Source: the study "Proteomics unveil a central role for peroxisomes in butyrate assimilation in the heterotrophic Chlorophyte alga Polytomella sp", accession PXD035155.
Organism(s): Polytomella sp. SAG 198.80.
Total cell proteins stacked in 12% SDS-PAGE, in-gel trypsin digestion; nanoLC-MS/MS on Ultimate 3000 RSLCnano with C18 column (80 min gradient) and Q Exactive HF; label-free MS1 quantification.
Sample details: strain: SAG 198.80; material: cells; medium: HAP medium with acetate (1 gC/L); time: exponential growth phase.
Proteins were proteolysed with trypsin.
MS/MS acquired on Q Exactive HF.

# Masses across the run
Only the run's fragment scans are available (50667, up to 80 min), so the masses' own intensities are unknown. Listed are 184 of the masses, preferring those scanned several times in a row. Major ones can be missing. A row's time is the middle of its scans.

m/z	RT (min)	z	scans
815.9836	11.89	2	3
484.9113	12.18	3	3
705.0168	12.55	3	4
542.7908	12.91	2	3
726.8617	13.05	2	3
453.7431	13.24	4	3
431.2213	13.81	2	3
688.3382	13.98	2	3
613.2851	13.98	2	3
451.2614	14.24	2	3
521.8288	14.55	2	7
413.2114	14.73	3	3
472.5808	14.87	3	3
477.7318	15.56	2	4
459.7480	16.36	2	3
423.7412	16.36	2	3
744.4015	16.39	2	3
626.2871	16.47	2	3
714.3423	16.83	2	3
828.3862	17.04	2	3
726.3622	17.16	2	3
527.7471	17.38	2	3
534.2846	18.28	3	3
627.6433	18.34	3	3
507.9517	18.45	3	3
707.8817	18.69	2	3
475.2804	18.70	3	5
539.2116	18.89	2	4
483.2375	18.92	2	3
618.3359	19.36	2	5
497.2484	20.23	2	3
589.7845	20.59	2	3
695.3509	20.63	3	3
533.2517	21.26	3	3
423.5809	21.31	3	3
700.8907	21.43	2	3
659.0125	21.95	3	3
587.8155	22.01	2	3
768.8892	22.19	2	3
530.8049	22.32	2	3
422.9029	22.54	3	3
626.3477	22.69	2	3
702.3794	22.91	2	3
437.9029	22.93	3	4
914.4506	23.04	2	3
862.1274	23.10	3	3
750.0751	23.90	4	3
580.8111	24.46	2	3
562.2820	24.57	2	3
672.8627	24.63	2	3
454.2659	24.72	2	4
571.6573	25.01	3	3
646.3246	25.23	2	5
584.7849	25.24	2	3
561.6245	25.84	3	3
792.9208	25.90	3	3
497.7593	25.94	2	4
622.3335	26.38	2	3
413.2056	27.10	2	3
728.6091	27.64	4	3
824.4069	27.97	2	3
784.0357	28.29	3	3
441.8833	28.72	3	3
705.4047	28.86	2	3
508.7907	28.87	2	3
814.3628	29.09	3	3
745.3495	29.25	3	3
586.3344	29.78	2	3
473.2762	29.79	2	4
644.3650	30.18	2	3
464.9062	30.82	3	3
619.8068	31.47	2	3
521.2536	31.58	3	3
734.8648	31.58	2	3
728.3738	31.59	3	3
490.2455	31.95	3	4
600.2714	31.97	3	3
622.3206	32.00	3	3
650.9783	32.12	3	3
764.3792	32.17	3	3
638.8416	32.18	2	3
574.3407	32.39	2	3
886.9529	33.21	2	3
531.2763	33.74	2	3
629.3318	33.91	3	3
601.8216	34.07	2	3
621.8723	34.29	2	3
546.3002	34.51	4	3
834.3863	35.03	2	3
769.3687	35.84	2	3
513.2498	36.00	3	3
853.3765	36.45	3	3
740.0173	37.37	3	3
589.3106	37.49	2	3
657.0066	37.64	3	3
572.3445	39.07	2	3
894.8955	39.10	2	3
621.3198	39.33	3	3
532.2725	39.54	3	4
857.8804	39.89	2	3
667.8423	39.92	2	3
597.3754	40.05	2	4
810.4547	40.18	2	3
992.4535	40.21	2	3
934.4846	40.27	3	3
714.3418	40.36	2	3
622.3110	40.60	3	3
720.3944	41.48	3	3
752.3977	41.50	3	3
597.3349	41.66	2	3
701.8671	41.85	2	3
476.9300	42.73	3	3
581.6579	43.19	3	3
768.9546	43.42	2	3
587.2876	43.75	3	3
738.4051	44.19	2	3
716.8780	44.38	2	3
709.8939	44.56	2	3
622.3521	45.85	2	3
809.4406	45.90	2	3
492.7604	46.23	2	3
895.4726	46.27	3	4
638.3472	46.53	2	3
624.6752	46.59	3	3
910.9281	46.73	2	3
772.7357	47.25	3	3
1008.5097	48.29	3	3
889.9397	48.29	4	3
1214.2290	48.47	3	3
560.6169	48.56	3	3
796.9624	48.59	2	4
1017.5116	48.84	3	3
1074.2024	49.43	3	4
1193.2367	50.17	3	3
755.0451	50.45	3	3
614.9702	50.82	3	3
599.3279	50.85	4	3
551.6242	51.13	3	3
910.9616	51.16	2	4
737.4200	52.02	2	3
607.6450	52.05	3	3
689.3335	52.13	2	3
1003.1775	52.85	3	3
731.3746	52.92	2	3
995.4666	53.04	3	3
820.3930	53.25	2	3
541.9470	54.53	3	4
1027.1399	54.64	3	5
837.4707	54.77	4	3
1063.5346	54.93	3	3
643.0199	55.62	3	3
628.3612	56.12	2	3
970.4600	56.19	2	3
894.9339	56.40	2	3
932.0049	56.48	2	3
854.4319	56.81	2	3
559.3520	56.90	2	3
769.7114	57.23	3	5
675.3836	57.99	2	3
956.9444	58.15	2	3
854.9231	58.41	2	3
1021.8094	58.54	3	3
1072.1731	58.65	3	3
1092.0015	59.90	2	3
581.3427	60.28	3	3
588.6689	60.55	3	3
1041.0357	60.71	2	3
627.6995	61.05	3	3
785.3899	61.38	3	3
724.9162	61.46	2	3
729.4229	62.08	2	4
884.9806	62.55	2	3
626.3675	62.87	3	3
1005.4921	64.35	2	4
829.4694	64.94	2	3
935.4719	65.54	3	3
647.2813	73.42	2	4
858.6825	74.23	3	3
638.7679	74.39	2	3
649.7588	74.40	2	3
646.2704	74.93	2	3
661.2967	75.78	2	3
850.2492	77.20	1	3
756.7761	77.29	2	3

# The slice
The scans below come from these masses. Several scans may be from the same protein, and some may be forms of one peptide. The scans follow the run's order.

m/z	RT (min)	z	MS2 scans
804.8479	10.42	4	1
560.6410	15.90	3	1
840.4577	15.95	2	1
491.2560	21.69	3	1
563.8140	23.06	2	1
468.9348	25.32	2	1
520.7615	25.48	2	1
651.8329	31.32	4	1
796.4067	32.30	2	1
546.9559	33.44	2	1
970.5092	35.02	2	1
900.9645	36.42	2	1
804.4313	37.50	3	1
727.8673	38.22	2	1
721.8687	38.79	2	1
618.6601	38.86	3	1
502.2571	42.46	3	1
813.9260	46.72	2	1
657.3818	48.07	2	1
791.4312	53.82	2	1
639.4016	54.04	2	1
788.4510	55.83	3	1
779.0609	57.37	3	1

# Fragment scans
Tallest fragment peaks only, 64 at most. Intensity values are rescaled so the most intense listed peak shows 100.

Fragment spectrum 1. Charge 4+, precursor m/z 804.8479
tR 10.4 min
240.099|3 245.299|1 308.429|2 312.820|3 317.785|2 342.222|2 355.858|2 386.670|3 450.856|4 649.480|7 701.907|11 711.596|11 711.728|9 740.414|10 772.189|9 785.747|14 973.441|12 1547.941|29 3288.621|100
Best hit: unassigned

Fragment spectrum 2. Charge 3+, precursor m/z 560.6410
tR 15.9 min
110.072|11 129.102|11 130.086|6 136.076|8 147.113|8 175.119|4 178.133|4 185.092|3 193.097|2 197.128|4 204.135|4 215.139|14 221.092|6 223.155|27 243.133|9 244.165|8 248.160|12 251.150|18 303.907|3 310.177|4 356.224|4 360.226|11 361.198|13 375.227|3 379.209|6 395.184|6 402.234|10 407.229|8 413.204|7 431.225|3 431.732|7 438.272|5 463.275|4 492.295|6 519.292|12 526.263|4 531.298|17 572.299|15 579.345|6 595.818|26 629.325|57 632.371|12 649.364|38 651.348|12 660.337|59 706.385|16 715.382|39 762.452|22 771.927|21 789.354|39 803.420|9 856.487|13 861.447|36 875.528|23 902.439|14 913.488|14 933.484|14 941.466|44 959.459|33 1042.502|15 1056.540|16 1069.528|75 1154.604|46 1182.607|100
Best hit: HIQLAIRNDEELTK
Conf.: 99%
Competing matches: nothing close
From: Histone H2A (PPAR00522_LOCUS13584, A0A7S0V360, Polytomella parva)
Labelled peaks: b11^2 660.34, y12^2 715.38, a2 223.16, b10^2 595.82, y13^2 771.93, b2 251.15, b9^2 531.30, y12-18^2 706.39, b3-18 361.20, y2 248.16, y11^2 651.35, immonium H 110.07, y1-18 129.10, y1 147.11, y1-17 130.09, b4 492.30, b3 379.21

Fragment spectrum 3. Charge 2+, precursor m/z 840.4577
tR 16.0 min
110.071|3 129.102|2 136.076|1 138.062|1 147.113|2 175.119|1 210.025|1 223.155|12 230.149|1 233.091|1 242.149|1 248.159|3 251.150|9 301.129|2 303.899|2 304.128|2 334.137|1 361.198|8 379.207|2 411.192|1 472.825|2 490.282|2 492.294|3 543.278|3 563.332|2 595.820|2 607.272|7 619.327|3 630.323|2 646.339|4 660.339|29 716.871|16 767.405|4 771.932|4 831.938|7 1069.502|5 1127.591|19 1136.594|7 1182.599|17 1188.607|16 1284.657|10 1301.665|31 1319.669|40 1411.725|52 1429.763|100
Same neutral mass as scan 2, at another charge and at about the same time. Recurring here: scan 2's b2, b3, b4, b10^2, b11^2, y1, y2 and y13^2.
Best hit: HIQLAIRNDEELTK
Conf.: 99%
Competing matches: nothing close
From: Histone H2A (PPAR00522_LOCUS13584, A0A7S0V360, Polytomella parva)
Labelled peaks: y12 1429.76, b11 1319.67, b11-18 1301.67, b11^2 660.34, y10 1188.61, b12^2 716.87, a2 223.16, y11-17 1284.66, b2 251.15, b3-18 361.20, prec-17^2 831.94, y13^2 771.93, b13^2 767.41, y2 248.16, y5 619.33, immonium H 110.07, b4 492.29, b5 563.33, y1-18 129.10, b3 379.21, b10^2 595.82, y4 490.28, y1 147.11, internal IQ 242.15, y2-18 230.15

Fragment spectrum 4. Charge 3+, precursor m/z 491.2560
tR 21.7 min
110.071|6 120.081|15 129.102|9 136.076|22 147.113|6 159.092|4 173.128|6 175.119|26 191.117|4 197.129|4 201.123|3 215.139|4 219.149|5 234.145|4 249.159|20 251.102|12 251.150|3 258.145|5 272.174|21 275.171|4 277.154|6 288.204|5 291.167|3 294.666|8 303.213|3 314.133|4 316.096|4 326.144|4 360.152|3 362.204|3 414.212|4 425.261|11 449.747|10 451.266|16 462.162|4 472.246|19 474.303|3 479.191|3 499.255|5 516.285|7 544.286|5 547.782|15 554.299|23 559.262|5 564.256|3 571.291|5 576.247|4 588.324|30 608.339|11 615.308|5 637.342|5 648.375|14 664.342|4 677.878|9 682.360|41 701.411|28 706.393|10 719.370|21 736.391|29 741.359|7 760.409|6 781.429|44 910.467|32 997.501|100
Best hit: YLTPSEVQEHLR
Conf.: 99%
Competing matches: nothing close
From: DNA-directed RNA polymerase subunit (PPAR00522_LOCUS10143, A0A6U0VHR6, Polytomella parva)
Labelled peaks: y8 997.50, y6 781.43, y5 682.36, y7 910.47, y1 175.12, y4 554.30, immonium Y 136.08, a2 249.16, y9^2 547.78, y3 425.26, immonium H 110.07, b2 277.15, y8^2 499.26, y2 288.20, y5-18 664.34, internal PSE 314.13, internal LT 215.14, internal LT-18 197.13, internal HL 251.15

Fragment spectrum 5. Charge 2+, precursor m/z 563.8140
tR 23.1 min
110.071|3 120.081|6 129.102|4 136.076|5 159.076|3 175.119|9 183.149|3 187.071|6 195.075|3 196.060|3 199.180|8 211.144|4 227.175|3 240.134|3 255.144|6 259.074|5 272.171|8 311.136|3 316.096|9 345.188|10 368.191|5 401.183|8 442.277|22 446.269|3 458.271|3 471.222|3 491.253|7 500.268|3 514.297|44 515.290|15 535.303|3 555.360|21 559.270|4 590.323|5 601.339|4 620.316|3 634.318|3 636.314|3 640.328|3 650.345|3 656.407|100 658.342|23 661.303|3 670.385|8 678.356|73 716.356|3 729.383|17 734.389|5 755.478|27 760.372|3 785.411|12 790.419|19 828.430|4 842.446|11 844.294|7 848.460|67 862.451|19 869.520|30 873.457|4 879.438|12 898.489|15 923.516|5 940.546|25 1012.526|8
Best hit: GEANVTLGIPR
Conf.: 99%
Competing matches: nothing close
From: DNA-directed RNA polymerase subunit (PPAR00522_LOCUS10143, A0A6U0VHR6, Polytomella parva)
Labelled peaks: y6 656.41, y8 869.52, y7 755.48, y4 442.28, y5 555.36, y1 175.12, y2 272.17, y2-17 255.14, b2 187.07, b5 471.22, a2 159.08, y10^2 535.30

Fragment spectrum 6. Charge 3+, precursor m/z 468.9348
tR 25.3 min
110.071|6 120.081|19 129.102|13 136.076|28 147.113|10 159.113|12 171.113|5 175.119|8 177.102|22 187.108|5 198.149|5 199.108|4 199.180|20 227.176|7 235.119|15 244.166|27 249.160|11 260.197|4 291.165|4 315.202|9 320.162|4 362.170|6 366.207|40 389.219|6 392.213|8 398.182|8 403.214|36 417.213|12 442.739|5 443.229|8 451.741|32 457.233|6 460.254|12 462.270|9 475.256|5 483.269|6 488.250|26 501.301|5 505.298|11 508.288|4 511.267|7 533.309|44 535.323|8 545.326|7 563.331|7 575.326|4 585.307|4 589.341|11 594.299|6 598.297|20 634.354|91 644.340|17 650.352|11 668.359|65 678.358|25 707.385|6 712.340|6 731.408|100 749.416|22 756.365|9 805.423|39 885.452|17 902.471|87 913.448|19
Best hit: IILYPHYITSGK
Conf.: 99%
Competing matches: nothing close
From: Signal recognition particle 19 kDa protein (PPAR00522_LOCUS9208, A0A7S0YF51, Polytomella parva)
Labelled peaks: y8 902.47, y6 668.36, y7 805.42, y7^2 403.21, y8^2 451.74, immonium Y 136.08, a2 199.18, y8-17 885.45, y1-18 129.10, y5 505.30, y6-18 650.35, y1 147.11, y8-17^2 443.23, internal YPH 398.18, y4 392.21, internal LYPH 511.27, b2 227.18, immonium H 110.07, y2-17 187.11, y8-18^2 442.74, y3 291.17

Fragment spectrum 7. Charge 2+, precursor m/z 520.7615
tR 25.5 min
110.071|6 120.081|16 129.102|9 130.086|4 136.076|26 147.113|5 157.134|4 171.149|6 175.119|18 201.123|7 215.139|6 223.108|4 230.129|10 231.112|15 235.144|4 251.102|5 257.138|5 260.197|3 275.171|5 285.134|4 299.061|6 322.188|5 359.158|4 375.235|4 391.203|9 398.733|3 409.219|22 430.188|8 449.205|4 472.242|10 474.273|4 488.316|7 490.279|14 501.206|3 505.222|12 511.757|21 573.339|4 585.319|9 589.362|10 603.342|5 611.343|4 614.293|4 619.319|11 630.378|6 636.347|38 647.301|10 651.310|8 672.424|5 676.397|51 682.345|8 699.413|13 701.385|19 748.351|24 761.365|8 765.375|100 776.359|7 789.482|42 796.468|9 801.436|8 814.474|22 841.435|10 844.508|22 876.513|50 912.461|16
Best hit: QFENLSFR
Conf.: 99%
Competing matches: nothing close
From: Uncharacterized protein (PPAR00522_LOCUS11737, A0A7S0UZC3, Polytomella parva)
Labelled peaks: y5 636.35, y3 409.22, prec-18^2 511.76, y1 175.12, immonium F 120.08, y7 912.46, y5-17 619.32, y2 322.19, b5-18 614.29, b4-18 501.21

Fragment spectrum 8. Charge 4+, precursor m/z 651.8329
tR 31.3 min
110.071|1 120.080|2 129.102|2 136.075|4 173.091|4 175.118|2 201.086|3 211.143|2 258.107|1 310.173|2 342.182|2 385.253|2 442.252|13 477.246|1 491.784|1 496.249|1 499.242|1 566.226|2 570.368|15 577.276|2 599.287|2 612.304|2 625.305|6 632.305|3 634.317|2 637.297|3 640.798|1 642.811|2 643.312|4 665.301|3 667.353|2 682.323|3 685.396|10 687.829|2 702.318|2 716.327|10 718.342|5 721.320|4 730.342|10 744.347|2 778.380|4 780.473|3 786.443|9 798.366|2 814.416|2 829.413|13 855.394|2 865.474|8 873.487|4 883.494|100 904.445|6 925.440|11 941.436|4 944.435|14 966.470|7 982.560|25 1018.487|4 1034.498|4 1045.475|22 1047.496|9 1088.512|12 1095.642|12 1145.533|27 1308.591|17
Best hit: AEGYFIVHADNQYIVPTDGKPIR via the M+1 peak
Conf.: 60%
Competing matches: AEGYFIVHADN(deam)QYIVPTDGKPIR - 25%; AEGYFIVHADNQ(deam)YIVPTDGKPIR - 5%
From: DNA-directed RNA polymerase subunit (PPAR00522_LOCUS10143, A0A6U0VHR6, Polytomella parva)
Labelled peaks for the leading candidate: y8 883.49, y9 982.56, y5 570.37, y8^2 442.25, y10 1095.64, y6 685.40, y7 786.44, immonium Y 136.08, a2 173.09, b2 201.09, y3 385.25, internal PI 211.14, immonium F 120.08, y1 175.12, b3 258.11, y9^2 491.78, immonium H 110.07

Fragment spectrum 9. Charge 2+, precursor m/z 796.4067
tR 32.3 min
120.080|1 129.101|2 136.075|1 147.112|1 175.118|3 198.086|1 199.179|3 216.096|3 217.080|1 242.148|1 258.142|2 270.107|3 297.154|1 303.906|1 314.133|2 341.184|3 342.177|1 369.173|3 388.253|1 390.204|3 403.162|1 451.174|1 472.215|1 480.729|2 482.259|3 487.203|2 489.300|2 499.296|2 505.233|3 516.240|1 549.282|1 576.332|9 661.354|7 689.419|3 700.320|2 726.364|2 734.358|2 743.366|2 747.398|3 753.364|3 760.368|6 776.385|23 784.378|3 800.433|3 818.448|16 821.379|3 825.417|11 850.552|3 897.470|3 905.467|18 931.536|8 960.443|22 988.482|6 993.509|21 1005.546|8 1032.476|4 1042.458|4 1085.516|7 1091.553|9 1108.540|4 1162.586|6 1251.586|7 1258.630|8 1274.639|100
Best hit: ILNC(cam)C(cam)LELSTLQK
Conf.: 90%
Competing matches: nothing close
From: DNA-directed RNA polymerase subunit (PPAR00522_LOCUS10143, A0A6U0VHR6, Polytomella parva)
Labelled peaks: y7 818.45, y5 576.33, y9 1091.55, y8 931.54, y10 1251.59, b9-18 1085.52, y6 689.42, y7-18 800.43, a2 199.18, y1-18 129.10, y4 489.30, y2-17 258.14, y3 388.25, y1 147.11

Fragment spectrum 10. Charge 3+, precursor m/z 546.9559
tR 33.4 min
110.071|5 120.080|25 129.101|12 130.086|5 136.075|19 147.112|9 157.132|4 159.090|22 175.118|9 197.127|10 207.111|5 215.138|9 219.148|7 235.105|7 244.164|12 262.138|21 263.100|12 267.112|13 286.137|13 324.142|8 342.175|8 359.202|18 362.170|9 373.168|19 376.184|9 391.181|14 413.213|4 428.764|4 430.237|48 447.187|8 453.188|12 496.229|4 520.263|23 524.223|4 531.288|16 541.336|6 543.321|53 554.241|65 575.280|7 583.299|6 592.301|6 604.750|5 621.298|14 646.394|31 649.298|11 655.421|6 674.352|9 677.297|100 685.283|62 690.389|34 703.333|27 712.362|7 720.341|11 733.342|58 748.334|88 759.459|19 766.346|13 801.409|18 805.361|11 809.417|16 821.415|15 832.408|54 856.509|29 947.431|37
Best hit: FVKPSFDQFIAPSR
Conf.: 90%
Competing matches: nothing close
From: Uridine kinase (PPAR00522_LOCUS6730, A0A7S0YDI1, Polytomella parva)
Labelled peaks: y5 543.32, y4 430.24, y6 690.39, immonium F 120.08, y3 359.20, b7 821.42, y1 175.12, y3-17 342.18, a2 219.15, y10-18^2 575.28, y4-17^2 207.11, y4-17 413.21

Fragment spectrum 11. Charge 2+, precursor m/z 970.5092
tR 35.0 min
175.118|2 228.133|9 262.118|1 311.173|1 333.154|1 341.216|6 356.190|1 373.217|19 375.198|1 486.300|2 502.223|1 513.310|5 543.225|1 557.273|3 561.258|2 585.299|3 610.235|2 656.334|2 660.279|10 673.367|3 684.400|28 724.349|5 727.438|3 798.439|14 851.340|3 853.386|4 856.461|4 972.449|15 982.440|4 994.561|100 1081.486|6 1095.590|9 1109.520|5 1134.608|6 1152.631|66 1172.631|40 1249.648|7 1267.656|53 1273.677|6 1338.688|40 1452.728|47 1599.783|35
Best hit: VQLFNADGTPVNPTIPTR
Conf.: 99%
Competing matches: nothing close
From: Signal recognition particle 19 kDa protein (PPAR00522_LOCUS9208, A0A7S0YF51, Polytomella parva)
Labelled peaks: y9 994.56, y11 1152.63, y12 1267.66, y14 1452.73, y13 1338.69, y6 684.40, y3 373.22, y7 798.44, b2 228.13, y12-18 1249.65, b3 341.22, b5-17 585.30, b6 673.37, y1 175.12, y4 486.30, b6-17 656.33, y3-17 356.19, internal LFN 375.20, internal FNA 333.15, internal FN 262.12

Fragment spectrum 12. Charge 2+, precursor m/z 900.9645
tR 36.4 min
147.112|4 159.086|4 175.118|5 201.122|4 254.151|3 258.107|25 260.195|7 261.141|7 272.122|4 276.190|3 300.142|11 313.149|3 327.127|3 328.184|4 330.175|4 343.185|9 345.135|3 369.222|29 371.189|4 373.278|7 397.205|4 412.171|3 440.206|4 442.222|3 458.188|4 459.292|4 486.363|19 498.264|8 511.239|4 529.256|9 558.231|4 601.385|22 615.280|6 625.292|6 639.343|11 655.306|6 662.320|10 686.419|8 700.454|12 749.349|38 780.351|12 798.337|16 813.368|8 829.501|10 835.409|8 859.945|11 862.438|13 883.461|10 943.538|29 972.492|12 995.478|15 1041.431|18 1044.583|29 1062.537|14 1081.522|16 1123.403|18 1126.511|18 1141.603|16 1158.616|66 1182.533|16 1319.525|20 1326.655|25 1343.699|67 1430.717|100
Best hit: AGELSGQNTNEVDLLLK
Conf.: 99%
Competing matches: nothing close
From: DNA-directed RNA polymerase subunit (PPAR00522_LOCUS10143, A0A6U0VHR6, Polytomella parva)
Labelled peaks: y13 1430.72, y12 1343.70, y10 1158.62, y8 943.54, y9 1044.58, b3 258.11, y5 601.39, y4 486.36, y10-17 1141.60, b12-18 1182.53, y6 700.45, y7 829.50, y3 373.28, y2 260.20, b7-18 625.29, y1 147.11, internal VDL 328.18, b5-18 440.21, b4 371.19, internal TNE 345.14, internal TNE-18 327.13

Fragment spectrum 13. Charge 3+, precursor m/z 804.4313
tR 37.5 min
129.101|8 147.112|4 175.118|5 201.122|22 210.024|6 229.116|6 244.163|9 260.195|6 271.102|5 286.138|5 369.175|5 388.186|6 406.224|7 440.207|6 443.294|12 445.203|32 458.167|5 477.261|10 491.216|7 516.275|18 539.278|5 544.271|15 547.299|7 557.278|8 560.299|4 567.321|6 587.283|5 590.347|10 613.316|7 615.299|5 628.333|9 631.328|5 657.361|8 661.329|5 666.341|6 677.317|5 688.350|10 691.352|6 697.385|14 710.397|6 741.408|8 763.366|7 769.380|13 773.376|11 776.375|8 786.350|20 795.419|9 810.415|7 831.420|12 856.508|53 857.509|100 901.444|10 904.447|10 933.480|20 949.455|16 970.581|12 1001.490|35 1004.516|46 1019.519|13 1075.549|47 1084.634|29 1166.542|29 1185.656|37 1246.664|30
Best hit: DIGTAGFKPNPQTNLGPILASTAK
Conf.: 90%
Competing matches: nothing close
From: aspartyl aminopeptidase (PPAR00522_LOCUS1995, A0A7S0YAC3, Polytomella parva)
Labelled peaks: y9 857.51, y12 1185.66, b10 1001.49, y11 1084.63, a2 201.12, y14-17^2 697.39, b15-17^2 769.38, y10 970.58, b8-17 773.38, y6 590.35, y5 477.26, y1-18 129.10, y13^2 657.36, y4 406.22, b2 229.12, b5-18 440.21, b3 286.14, b4-18 369.18, y1 147.11

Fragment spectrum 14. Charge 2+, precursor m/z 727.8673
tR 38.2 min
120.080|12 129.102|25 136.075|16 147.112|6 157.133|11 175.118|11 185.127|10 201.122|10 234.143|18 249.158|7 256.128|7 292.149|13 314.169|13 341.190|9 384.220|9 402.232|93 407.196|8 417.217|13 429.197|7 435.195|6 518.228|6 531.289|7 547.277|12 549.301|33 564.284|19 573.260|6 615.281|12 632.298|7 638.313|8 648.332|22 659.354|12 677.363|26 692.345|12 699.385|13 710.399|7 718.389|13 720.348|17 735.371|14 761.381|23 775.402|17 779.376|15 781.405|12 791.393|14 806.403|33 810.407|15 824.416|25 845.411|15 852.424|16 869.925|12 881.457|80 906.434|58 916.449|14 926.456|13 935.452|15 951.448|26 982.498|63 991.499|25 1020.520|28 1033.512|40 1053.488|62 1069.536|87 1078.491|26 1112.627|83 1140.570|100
Best hit: ALEASTGFLFGQGR via the M+1 peak
Conf.: 99%
Competing matches: nothing close
From: Pyridoxamine kinase/Phosphomethylpyrimidine kinase domain-containing protein (PPAR00522_LOCUS16969, A0A7S0V9R0, Polytomella parva)
Labelled peaks: y11 1140.57, y10 1069.54, y8 881.46, y9 982.50, y6 677.36, y5 564.28, y4 417.22, b3 314.17, immonium F 120.08, y1 175.12, a2 157.13, b2 185.13

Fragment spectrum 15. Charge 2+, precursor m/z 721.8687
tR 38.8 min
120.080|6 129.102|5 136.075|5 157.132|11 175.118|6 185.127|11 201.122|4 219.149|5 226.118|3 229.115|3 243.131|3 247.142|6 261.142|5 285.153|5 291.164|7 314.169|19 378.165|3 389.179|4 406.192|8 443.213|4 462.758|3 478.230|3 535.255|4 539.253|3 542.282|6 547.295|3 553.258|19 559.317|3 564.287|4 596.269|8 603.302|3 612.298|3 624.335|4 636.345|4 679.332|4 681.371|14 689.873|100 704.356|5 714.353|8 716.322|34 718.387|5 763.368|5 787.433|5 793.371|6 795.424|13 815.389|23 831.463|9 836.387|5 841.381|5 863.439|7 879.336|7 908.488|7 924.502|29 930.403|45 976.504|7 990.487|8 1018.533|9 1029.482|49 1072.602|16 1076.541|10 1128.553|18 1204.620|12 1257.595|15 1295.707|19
Best hit: AIEVVDVYFDGSK via the M+1 peak
Conf.: 99%
Competing matches: nothing close
From: Pyridoxamine kinase/Phosphomethylpyrimidine kinase domain-containing protein (PPAR00522_LOCUS16969, A0A7S0V9R0, Polytomella parva)
Labelled peaks: y9 1029.48, y6 716.32, y7 815.39, b3 314.17, y5 553.26, y10 1128.55, y11 1257.60, b2 185.13, a2 157.13, y4 406.19, y3 291.16, immonium F 120.08, immonium Y 136.08, y1-18 129.10, internal EV-28 201.12, y5-18 535.26, internal EVVD 443.21, internal IE 243.13, internal EV 229.12, internal DVY 378.17

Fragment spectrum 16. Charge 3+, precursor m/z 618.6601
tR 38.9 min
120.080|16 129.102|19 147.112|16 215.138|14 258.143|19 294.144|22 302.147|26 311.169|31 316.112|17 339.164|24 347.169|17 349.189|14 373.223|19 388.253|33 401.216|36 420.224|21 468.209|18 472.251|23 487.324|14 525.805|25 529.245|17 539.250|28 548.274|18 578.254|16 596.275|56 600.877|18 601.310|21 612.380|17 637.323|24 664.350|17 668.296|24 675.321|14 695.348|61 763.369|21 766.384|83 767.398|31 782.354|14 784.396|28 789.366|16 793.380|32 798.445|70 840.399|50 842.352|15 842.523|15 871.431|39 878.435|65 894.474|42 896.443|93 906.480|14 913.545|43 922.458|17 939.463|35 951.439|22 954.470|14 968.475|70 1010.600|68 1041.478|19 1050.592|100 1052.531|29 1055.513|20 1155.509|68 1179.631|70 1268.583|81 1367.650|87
Best hit: VGEELFEHAQNLVLQK
Conf.: 90%
Competing matches: nothing close
From: DNA-directed RNA polymerase subunit (PPAR00522_LOCUS10143, A0A6U0VHR6, Polytomella parva)
Labelled peaks: y9 1050.59, b12 1367.65, y10 1179.63, y8 913.55, y3 388.25, y9^2 525.81, a3 258.14, a2 129.10, internal GEE 316.11, immonium F 120.08, y1 147.11, y7 842.52, b12-18^2 675.32, y4 487.32

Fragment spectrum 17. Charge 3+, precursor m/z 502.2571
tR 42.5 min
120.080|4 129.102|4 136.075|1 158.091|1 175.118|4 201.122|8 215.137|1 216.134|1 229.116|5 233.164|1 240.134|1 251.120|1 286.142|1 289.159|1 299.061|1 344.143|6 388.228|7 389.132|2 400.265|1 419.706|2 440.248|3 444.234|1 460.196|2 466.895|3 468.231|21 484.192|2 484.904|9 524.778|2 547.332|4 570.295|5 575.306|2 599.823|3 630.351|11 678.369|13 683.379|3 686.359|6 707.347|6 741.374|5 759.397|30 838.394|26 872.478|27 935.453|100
Best hit: IDLDLPC(cam)MFKPR
Conf.: 99%
Competing matches: nothing close
From: DNA-directed RNA polymerase subunit (PPAR00522_LOCUS10143, A0A6U0VHR6, Polytomella parva)
Labelled peaks: y7 935.45, y6 838.39, y7^2 468.23, y5 678.37, a2 201.12, internal DLD 344.14, b2 229.12, y1 175.12, y4 547.33, immonium F 120.08, y6^2 419.71, y8^2 524.78, y3 400.27, y1-17 158.09

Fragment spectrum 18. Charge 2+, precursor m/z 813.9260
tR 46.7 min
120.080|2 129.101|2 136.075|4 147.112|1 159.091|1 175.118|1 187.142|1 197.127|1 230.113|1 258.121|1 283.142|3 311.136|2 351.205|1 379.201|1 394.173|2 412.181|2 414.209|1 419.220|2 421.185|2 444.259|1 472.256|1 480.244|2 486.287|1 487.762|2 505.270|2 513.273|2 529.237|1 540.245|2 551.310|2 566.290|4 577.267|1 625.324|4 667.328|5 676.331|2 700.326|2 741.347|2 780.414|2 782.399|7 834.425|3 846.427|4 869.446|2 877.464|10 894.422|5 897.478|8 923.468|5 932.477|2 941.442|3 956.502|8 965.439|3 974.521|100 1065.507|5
Best hit: YFTAGLPPLTFSAGGK
Conf.: 99%
Competing matches: nothing close
From: DNA-directed RNA polymerase subunit (PPAR00522_LOCUS10143, A0A6U0VHR6, Polytomella parva)
Labelled peaks: y10 974.52, y9 877.46, y10-18 956.50, y7 667.33, immonium Y 136.08, y6 566.29, a2 283.14, immonium F 120.08, y5 419.22, b2 311.14, y8 780.41, b3-18 394.17, b3 412.18, b5 540.25, y1-18 129.10, y10^2 487.76, y1 147.11, internal TAG 230.11

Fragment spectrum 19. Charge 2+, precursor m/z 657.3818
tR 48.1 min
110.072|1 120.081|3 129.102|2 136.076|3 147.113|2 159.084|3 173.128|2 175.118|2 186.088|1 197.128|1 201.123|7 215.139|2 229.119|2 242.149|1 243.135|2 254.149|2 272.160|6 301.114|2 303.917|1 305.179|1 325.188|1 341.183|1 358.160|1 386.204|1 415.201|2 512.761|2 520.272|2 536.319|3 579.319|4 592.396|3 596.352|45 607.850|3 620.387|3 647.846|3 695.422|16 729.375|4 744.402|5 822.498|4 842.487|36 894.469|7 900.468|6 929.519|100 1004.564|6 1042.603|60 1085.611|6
Best hit: SAILSFVPGLGPR
Conf.: 98%
Competing matches: nothing close
From: Uncharacterized protein (PPAR00522_LOCUS11737, A0A7S0UZC3, Polytomella parva)
Labelled peaks: y9 929.52, y6 596.35, y8 842.49, y7 695.42, internal LS 201.12, b3 272.16, y6-17 579.32, immonium F 120.08, y1 175.12, b3-18 254.15, internal LS-28 173.13, internal VP 197.13, internal PGLG 325.19

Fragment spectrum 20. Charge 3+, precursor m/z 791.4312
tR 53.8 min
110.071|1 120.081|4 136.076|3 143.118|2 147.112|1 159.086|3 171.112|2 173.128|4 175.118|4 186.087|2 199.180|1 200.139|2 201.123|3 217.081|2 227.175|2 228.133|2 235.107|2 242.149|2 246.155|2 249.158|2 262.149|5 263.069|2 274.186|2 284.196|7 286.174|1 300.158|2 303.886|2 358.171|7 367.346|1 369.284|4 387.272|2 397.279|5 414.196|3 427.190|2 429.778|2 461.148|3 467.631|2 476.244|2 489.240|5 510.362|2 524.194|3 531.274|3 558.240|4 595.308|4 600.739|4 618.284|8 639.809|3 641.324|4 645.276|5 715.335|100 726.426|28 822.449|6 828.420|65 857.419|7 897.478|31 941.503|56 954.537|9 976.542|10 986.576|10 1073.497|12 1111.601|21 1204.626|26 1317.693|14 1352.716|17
Best hit: ILGLIYSSEVGQGLILPENEAR via the M+1 peak
Conf.: 98%
Competing matches: nothing close
From: DNA-directed RNA polymerase subunit (PPAR00522_LOCUS10143, A0A6U0VHR6, Polytomella parva)
Labelled peaks: y6 715.34, y7 828.42, y8 941.50, y10 1111.60, b13 1317.69, y5 618.28, b3 284.20, y6^2 358.17, y4 489.24, b4 397.28, y1 175.12, a4 369.28, immonium Y 136.08, internal EVGQ 414.20, b2 227.18, b5 510.36, y2 246.16, internal LG-28 143.12, internal LG 171.11, internal SE 217.08, internal GQ 186.09, a2 199.18

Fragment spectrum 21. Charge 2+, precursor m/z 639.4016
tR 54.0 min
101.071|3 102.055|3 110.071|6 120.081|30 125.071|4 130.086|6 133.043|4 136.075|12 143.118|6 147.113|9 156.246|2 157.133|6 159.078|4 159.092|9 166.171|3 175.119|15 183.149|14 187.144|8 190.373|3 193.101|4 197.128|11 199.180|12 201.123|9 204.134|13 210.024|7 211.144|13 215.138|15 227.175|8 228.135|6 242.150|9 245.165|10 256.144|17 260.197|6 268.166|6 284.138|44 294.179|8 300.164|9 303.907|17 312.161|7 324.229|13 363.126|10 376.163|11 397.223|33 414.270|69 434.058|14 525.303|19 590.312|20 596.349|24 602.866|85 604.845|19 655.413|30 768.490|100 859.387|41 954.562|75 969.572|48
Best hit: LLPWLIQPIGK
Conf.: 99%
Competing matches: nothing close
From: Dynein axonemal assembly factor 5 HEAT-repeat domain-containing protein (PPAR00522_LOCUS20315, A0A7S0VM69, Polytomella parva)
Labelled peaks: y7 768.49, y4 414.27, internal LPW 397.22, y6 655.41, y5-17 525.30, b3 324.23, y2 204.13, a2 199.18, y1 147.11, immonium W 159.09, b2 227.18, internal PIG 268.17, y1-17 130.09, immonium Q 101.07

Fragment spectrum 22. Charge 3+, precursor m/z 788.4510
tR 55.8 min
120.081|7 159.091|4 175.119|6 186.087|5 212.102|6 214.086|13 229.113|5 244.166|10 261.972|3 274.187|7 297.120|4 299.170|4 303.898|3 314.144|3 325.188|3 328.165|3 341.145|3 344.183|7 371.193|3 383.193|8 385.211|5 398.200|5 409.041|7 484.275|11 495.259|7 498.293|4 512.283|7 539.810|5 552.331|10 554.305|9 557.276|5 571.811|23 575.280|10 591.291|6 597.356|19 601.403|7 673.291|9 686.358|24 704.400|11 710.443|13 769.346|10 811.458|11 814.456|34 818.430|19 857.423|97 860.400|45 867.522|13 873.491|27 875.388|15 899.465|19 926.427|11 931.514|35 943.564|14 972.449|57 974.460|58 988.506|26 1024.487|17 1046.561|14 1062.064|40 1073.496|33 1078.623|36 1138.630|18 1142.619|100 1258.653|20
Best hit: LLGDVVIANGGVLPNINSM(ox)LLPK
Conf.: 90%
Competing matches: nothing close
From: Histone H2A (PPAR00522_LOCUS13584, A0A7S0V360, Polytomella parva)
Labelled peaks: y10 1142.62, y10-64 1078.62, y8 931.51, y10^2 571.81, y7 818.43, b6 597.36, b7 710.44, y8-64 867.52, y6 704.40, y2 244.17, internal PNINSM(ox) 673.29, y10-64^2 539.81, b5 498.29, internal IAN 299.17, internal LPN 325.19, internal GDVV 371.19

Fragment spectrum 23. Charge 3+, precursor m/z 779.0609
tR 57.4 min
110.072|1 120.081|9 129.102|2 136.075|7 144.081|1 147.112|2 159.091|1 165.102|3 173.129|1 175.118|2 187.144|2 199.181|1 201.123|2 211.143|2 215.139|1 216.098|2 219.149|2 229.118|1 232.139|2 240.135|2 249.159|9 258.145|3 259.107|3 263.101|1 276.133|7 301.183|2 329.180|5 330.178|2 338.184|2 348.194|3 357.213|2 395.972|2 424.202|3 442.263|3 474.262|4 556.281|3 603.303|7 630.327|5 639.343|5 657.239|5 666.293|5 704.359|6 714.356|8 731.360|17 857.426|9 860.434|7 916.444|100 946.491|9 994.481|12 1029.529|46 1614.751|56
Best hit: GSLVNFSQISC(cam)LLGQQELEGR
Conf.: 99%
Competing matches: nothing close
From: DNA-directed RNA polymerase subunit (PPAR00522_LOCUS10143, A0A6U0VHR6, Polytomella parva)
Labelled peaks: y8 916.44, y9 1029.53, y6 731.36, b9 946.49, immonium F 120.08, y5 603.30, internal SQI 329.18, y4 474.26, b3 258.15, b3-18 240.14, internal SQ 216.10, b4 357.21, y1 175.12, y2 232.14, internal SL 201.12, internal SL-28 173.13

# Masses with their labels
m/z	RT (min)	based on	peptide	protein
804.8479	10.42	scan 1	unlabelled	-
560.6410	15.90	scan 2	HIQLAIRNDEELTK	Histone H2A (A0A7S0V360)
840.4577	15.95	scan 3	HIQLAIRNDEELTK	Histone H2A (A0A7S0V360)
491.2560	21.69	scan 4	YLTPSEVQEHLR	DNA-directed RNA polymerase subunit (A0A6U0VHR6)
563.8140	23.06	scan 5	GEANVTLGIPR	DNA-directed RNA polymerase subunit (A0A6U0VHR6)
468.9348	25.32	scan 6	IILYPHYITSGK	Signal recognition particle 19 kDa protein (A0A7S0YF51)
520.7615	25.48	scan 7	QFENLSFR	Uncharacterized protein (A0A7S0UZC3)
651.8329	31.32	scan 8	AEGYFIVHADNQYIVPTDGKPIR via the M+1 peak (uncertain)	DNA-directed RNA polymerase subunit (A0A6U0VHR6)
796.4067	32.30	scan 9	ILNC(cam)C(cam)LELSTLQK	DNA-directed RNA polymerase subunit (A0A6U0VHR6)
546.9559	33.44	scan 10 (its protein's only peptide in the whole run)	FVKPSFDQFIAPSR	Uridine kinase (A0A7S0YDI1) (rests on one peptide)
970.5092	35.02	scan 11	VQLFNADGTPVNPTIPTR	Signal recognition particle 19 kDa protein (A0A7S0YF51)
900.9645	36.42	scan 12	AGELSGQNTNEVDLLLK	DNA-directed RNA polymerase subunit (A0A6U0VHR6)
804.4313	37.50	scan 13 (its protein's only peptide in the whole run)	DIGTAGFKPNPQTNLGPILASTAK	aspartyl aminopeptidase (A0A7S0YAC3) (rests on one peptide)
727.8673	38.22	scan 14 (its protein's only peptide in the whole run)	ALEASTGFLFGQGR via the M+1 peak	Pyridoxamine kinase/Phosphomethylpyrimidine kinase domain-containing protein (A0A7S0V9R0) (rests on one peptide)
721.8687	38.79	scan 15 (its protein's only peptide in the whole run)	AIEVVDVYFDGSK via the M+1 peak	Pyridoxamine kinase/Phosphomethylpyrimidine kinase domain-containing protein (A0A7S0V9R0) (rests on one peptide)
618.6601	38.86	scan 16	VGEELFEHAQNLVLQK	DNA-directed RNA polymerase subunit (A0A6U0VHR6)
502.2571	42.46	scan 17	IDLDLPC(cam)MFKPR	DNA-directed RNA polymerase subunit (A0A6U0VHR6)
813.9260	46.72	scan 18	YFTAGLPPLTFSAGGK	DNA-directed RNA polymerase subunit (A0A6U0VHR6)
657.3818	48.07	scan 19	SAILSFVPGLGPR	Uncharacterized protein (A0A7S0UZC3)
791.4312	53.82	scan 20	ILGLIYSSEVGQGLILPENEAR via the M+1 peak	DNA-directed RNA polymerase subunit (A0A6U0VHR6)
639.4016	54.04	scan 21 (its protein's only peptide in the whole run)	LLPWLIQPIGK	Dynein axonemal assembly factor 5 HEAT-repeat domain-containing protein (A0A7S0VM69) (rests on one peptide)
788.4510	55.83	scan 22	LLGDVVIANGGVLPNINSM(ox)LLPK	Histone H2A (A0A7S0V360)
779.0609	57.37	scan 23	GSLVNFSQISC(cam)LLGQQELEGR	DNA-directed RNA polymerase subunit (A0A6U0VHR6)

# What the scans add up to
- Scans 2, 3 and 22: 2 peptides of Histone H2A (PPAR00522_LOCUS13584, A0A7S0V360, Polytomella parva). These scans cover residues 82-118 of its 130 residues.
- Scans 4, 5, 8, 9, 12, 16, 17, 18, 20 and 23: 10 peptides of DNA-directed RNA polymerase subunit (PPAR00522_LOCUS10143, A0A6U0VHR6, Polytomella parva). These scans cover residues 333-344, 353-374, 398-426, 689-711, 773-784, 799-814, 1056-1076, 1210-1226 and 1369-1379 of its 1588 residues.
- Scans 6 and 11: 2 peptides of Signal recognition particle 19 kDa protein (PPAR00522_LOCUS9208, A0A7S0YF51, Polytomella parva). These scans cover residues 7-18 and 70-87 of its 144 residues.
- Scans 7 and 19: 2 peptides of Uncharacterized protein (PPAR00522_LOCUS11737, A0A7S0UZC3, Polytomella parva). These scans cover residues 102-114 and 164-171 of its 808 residues.
- Scans 14 and 15: 2 peptides of Pyridoxamine kinase/Phosphomethylpyrimidine kinase domain-containing protein (PPAR00522_LOCUS16969, A0A7S0V9R0, Polytomella parva). These scans cover residues 149-161 and 210-223 of its 263 residues.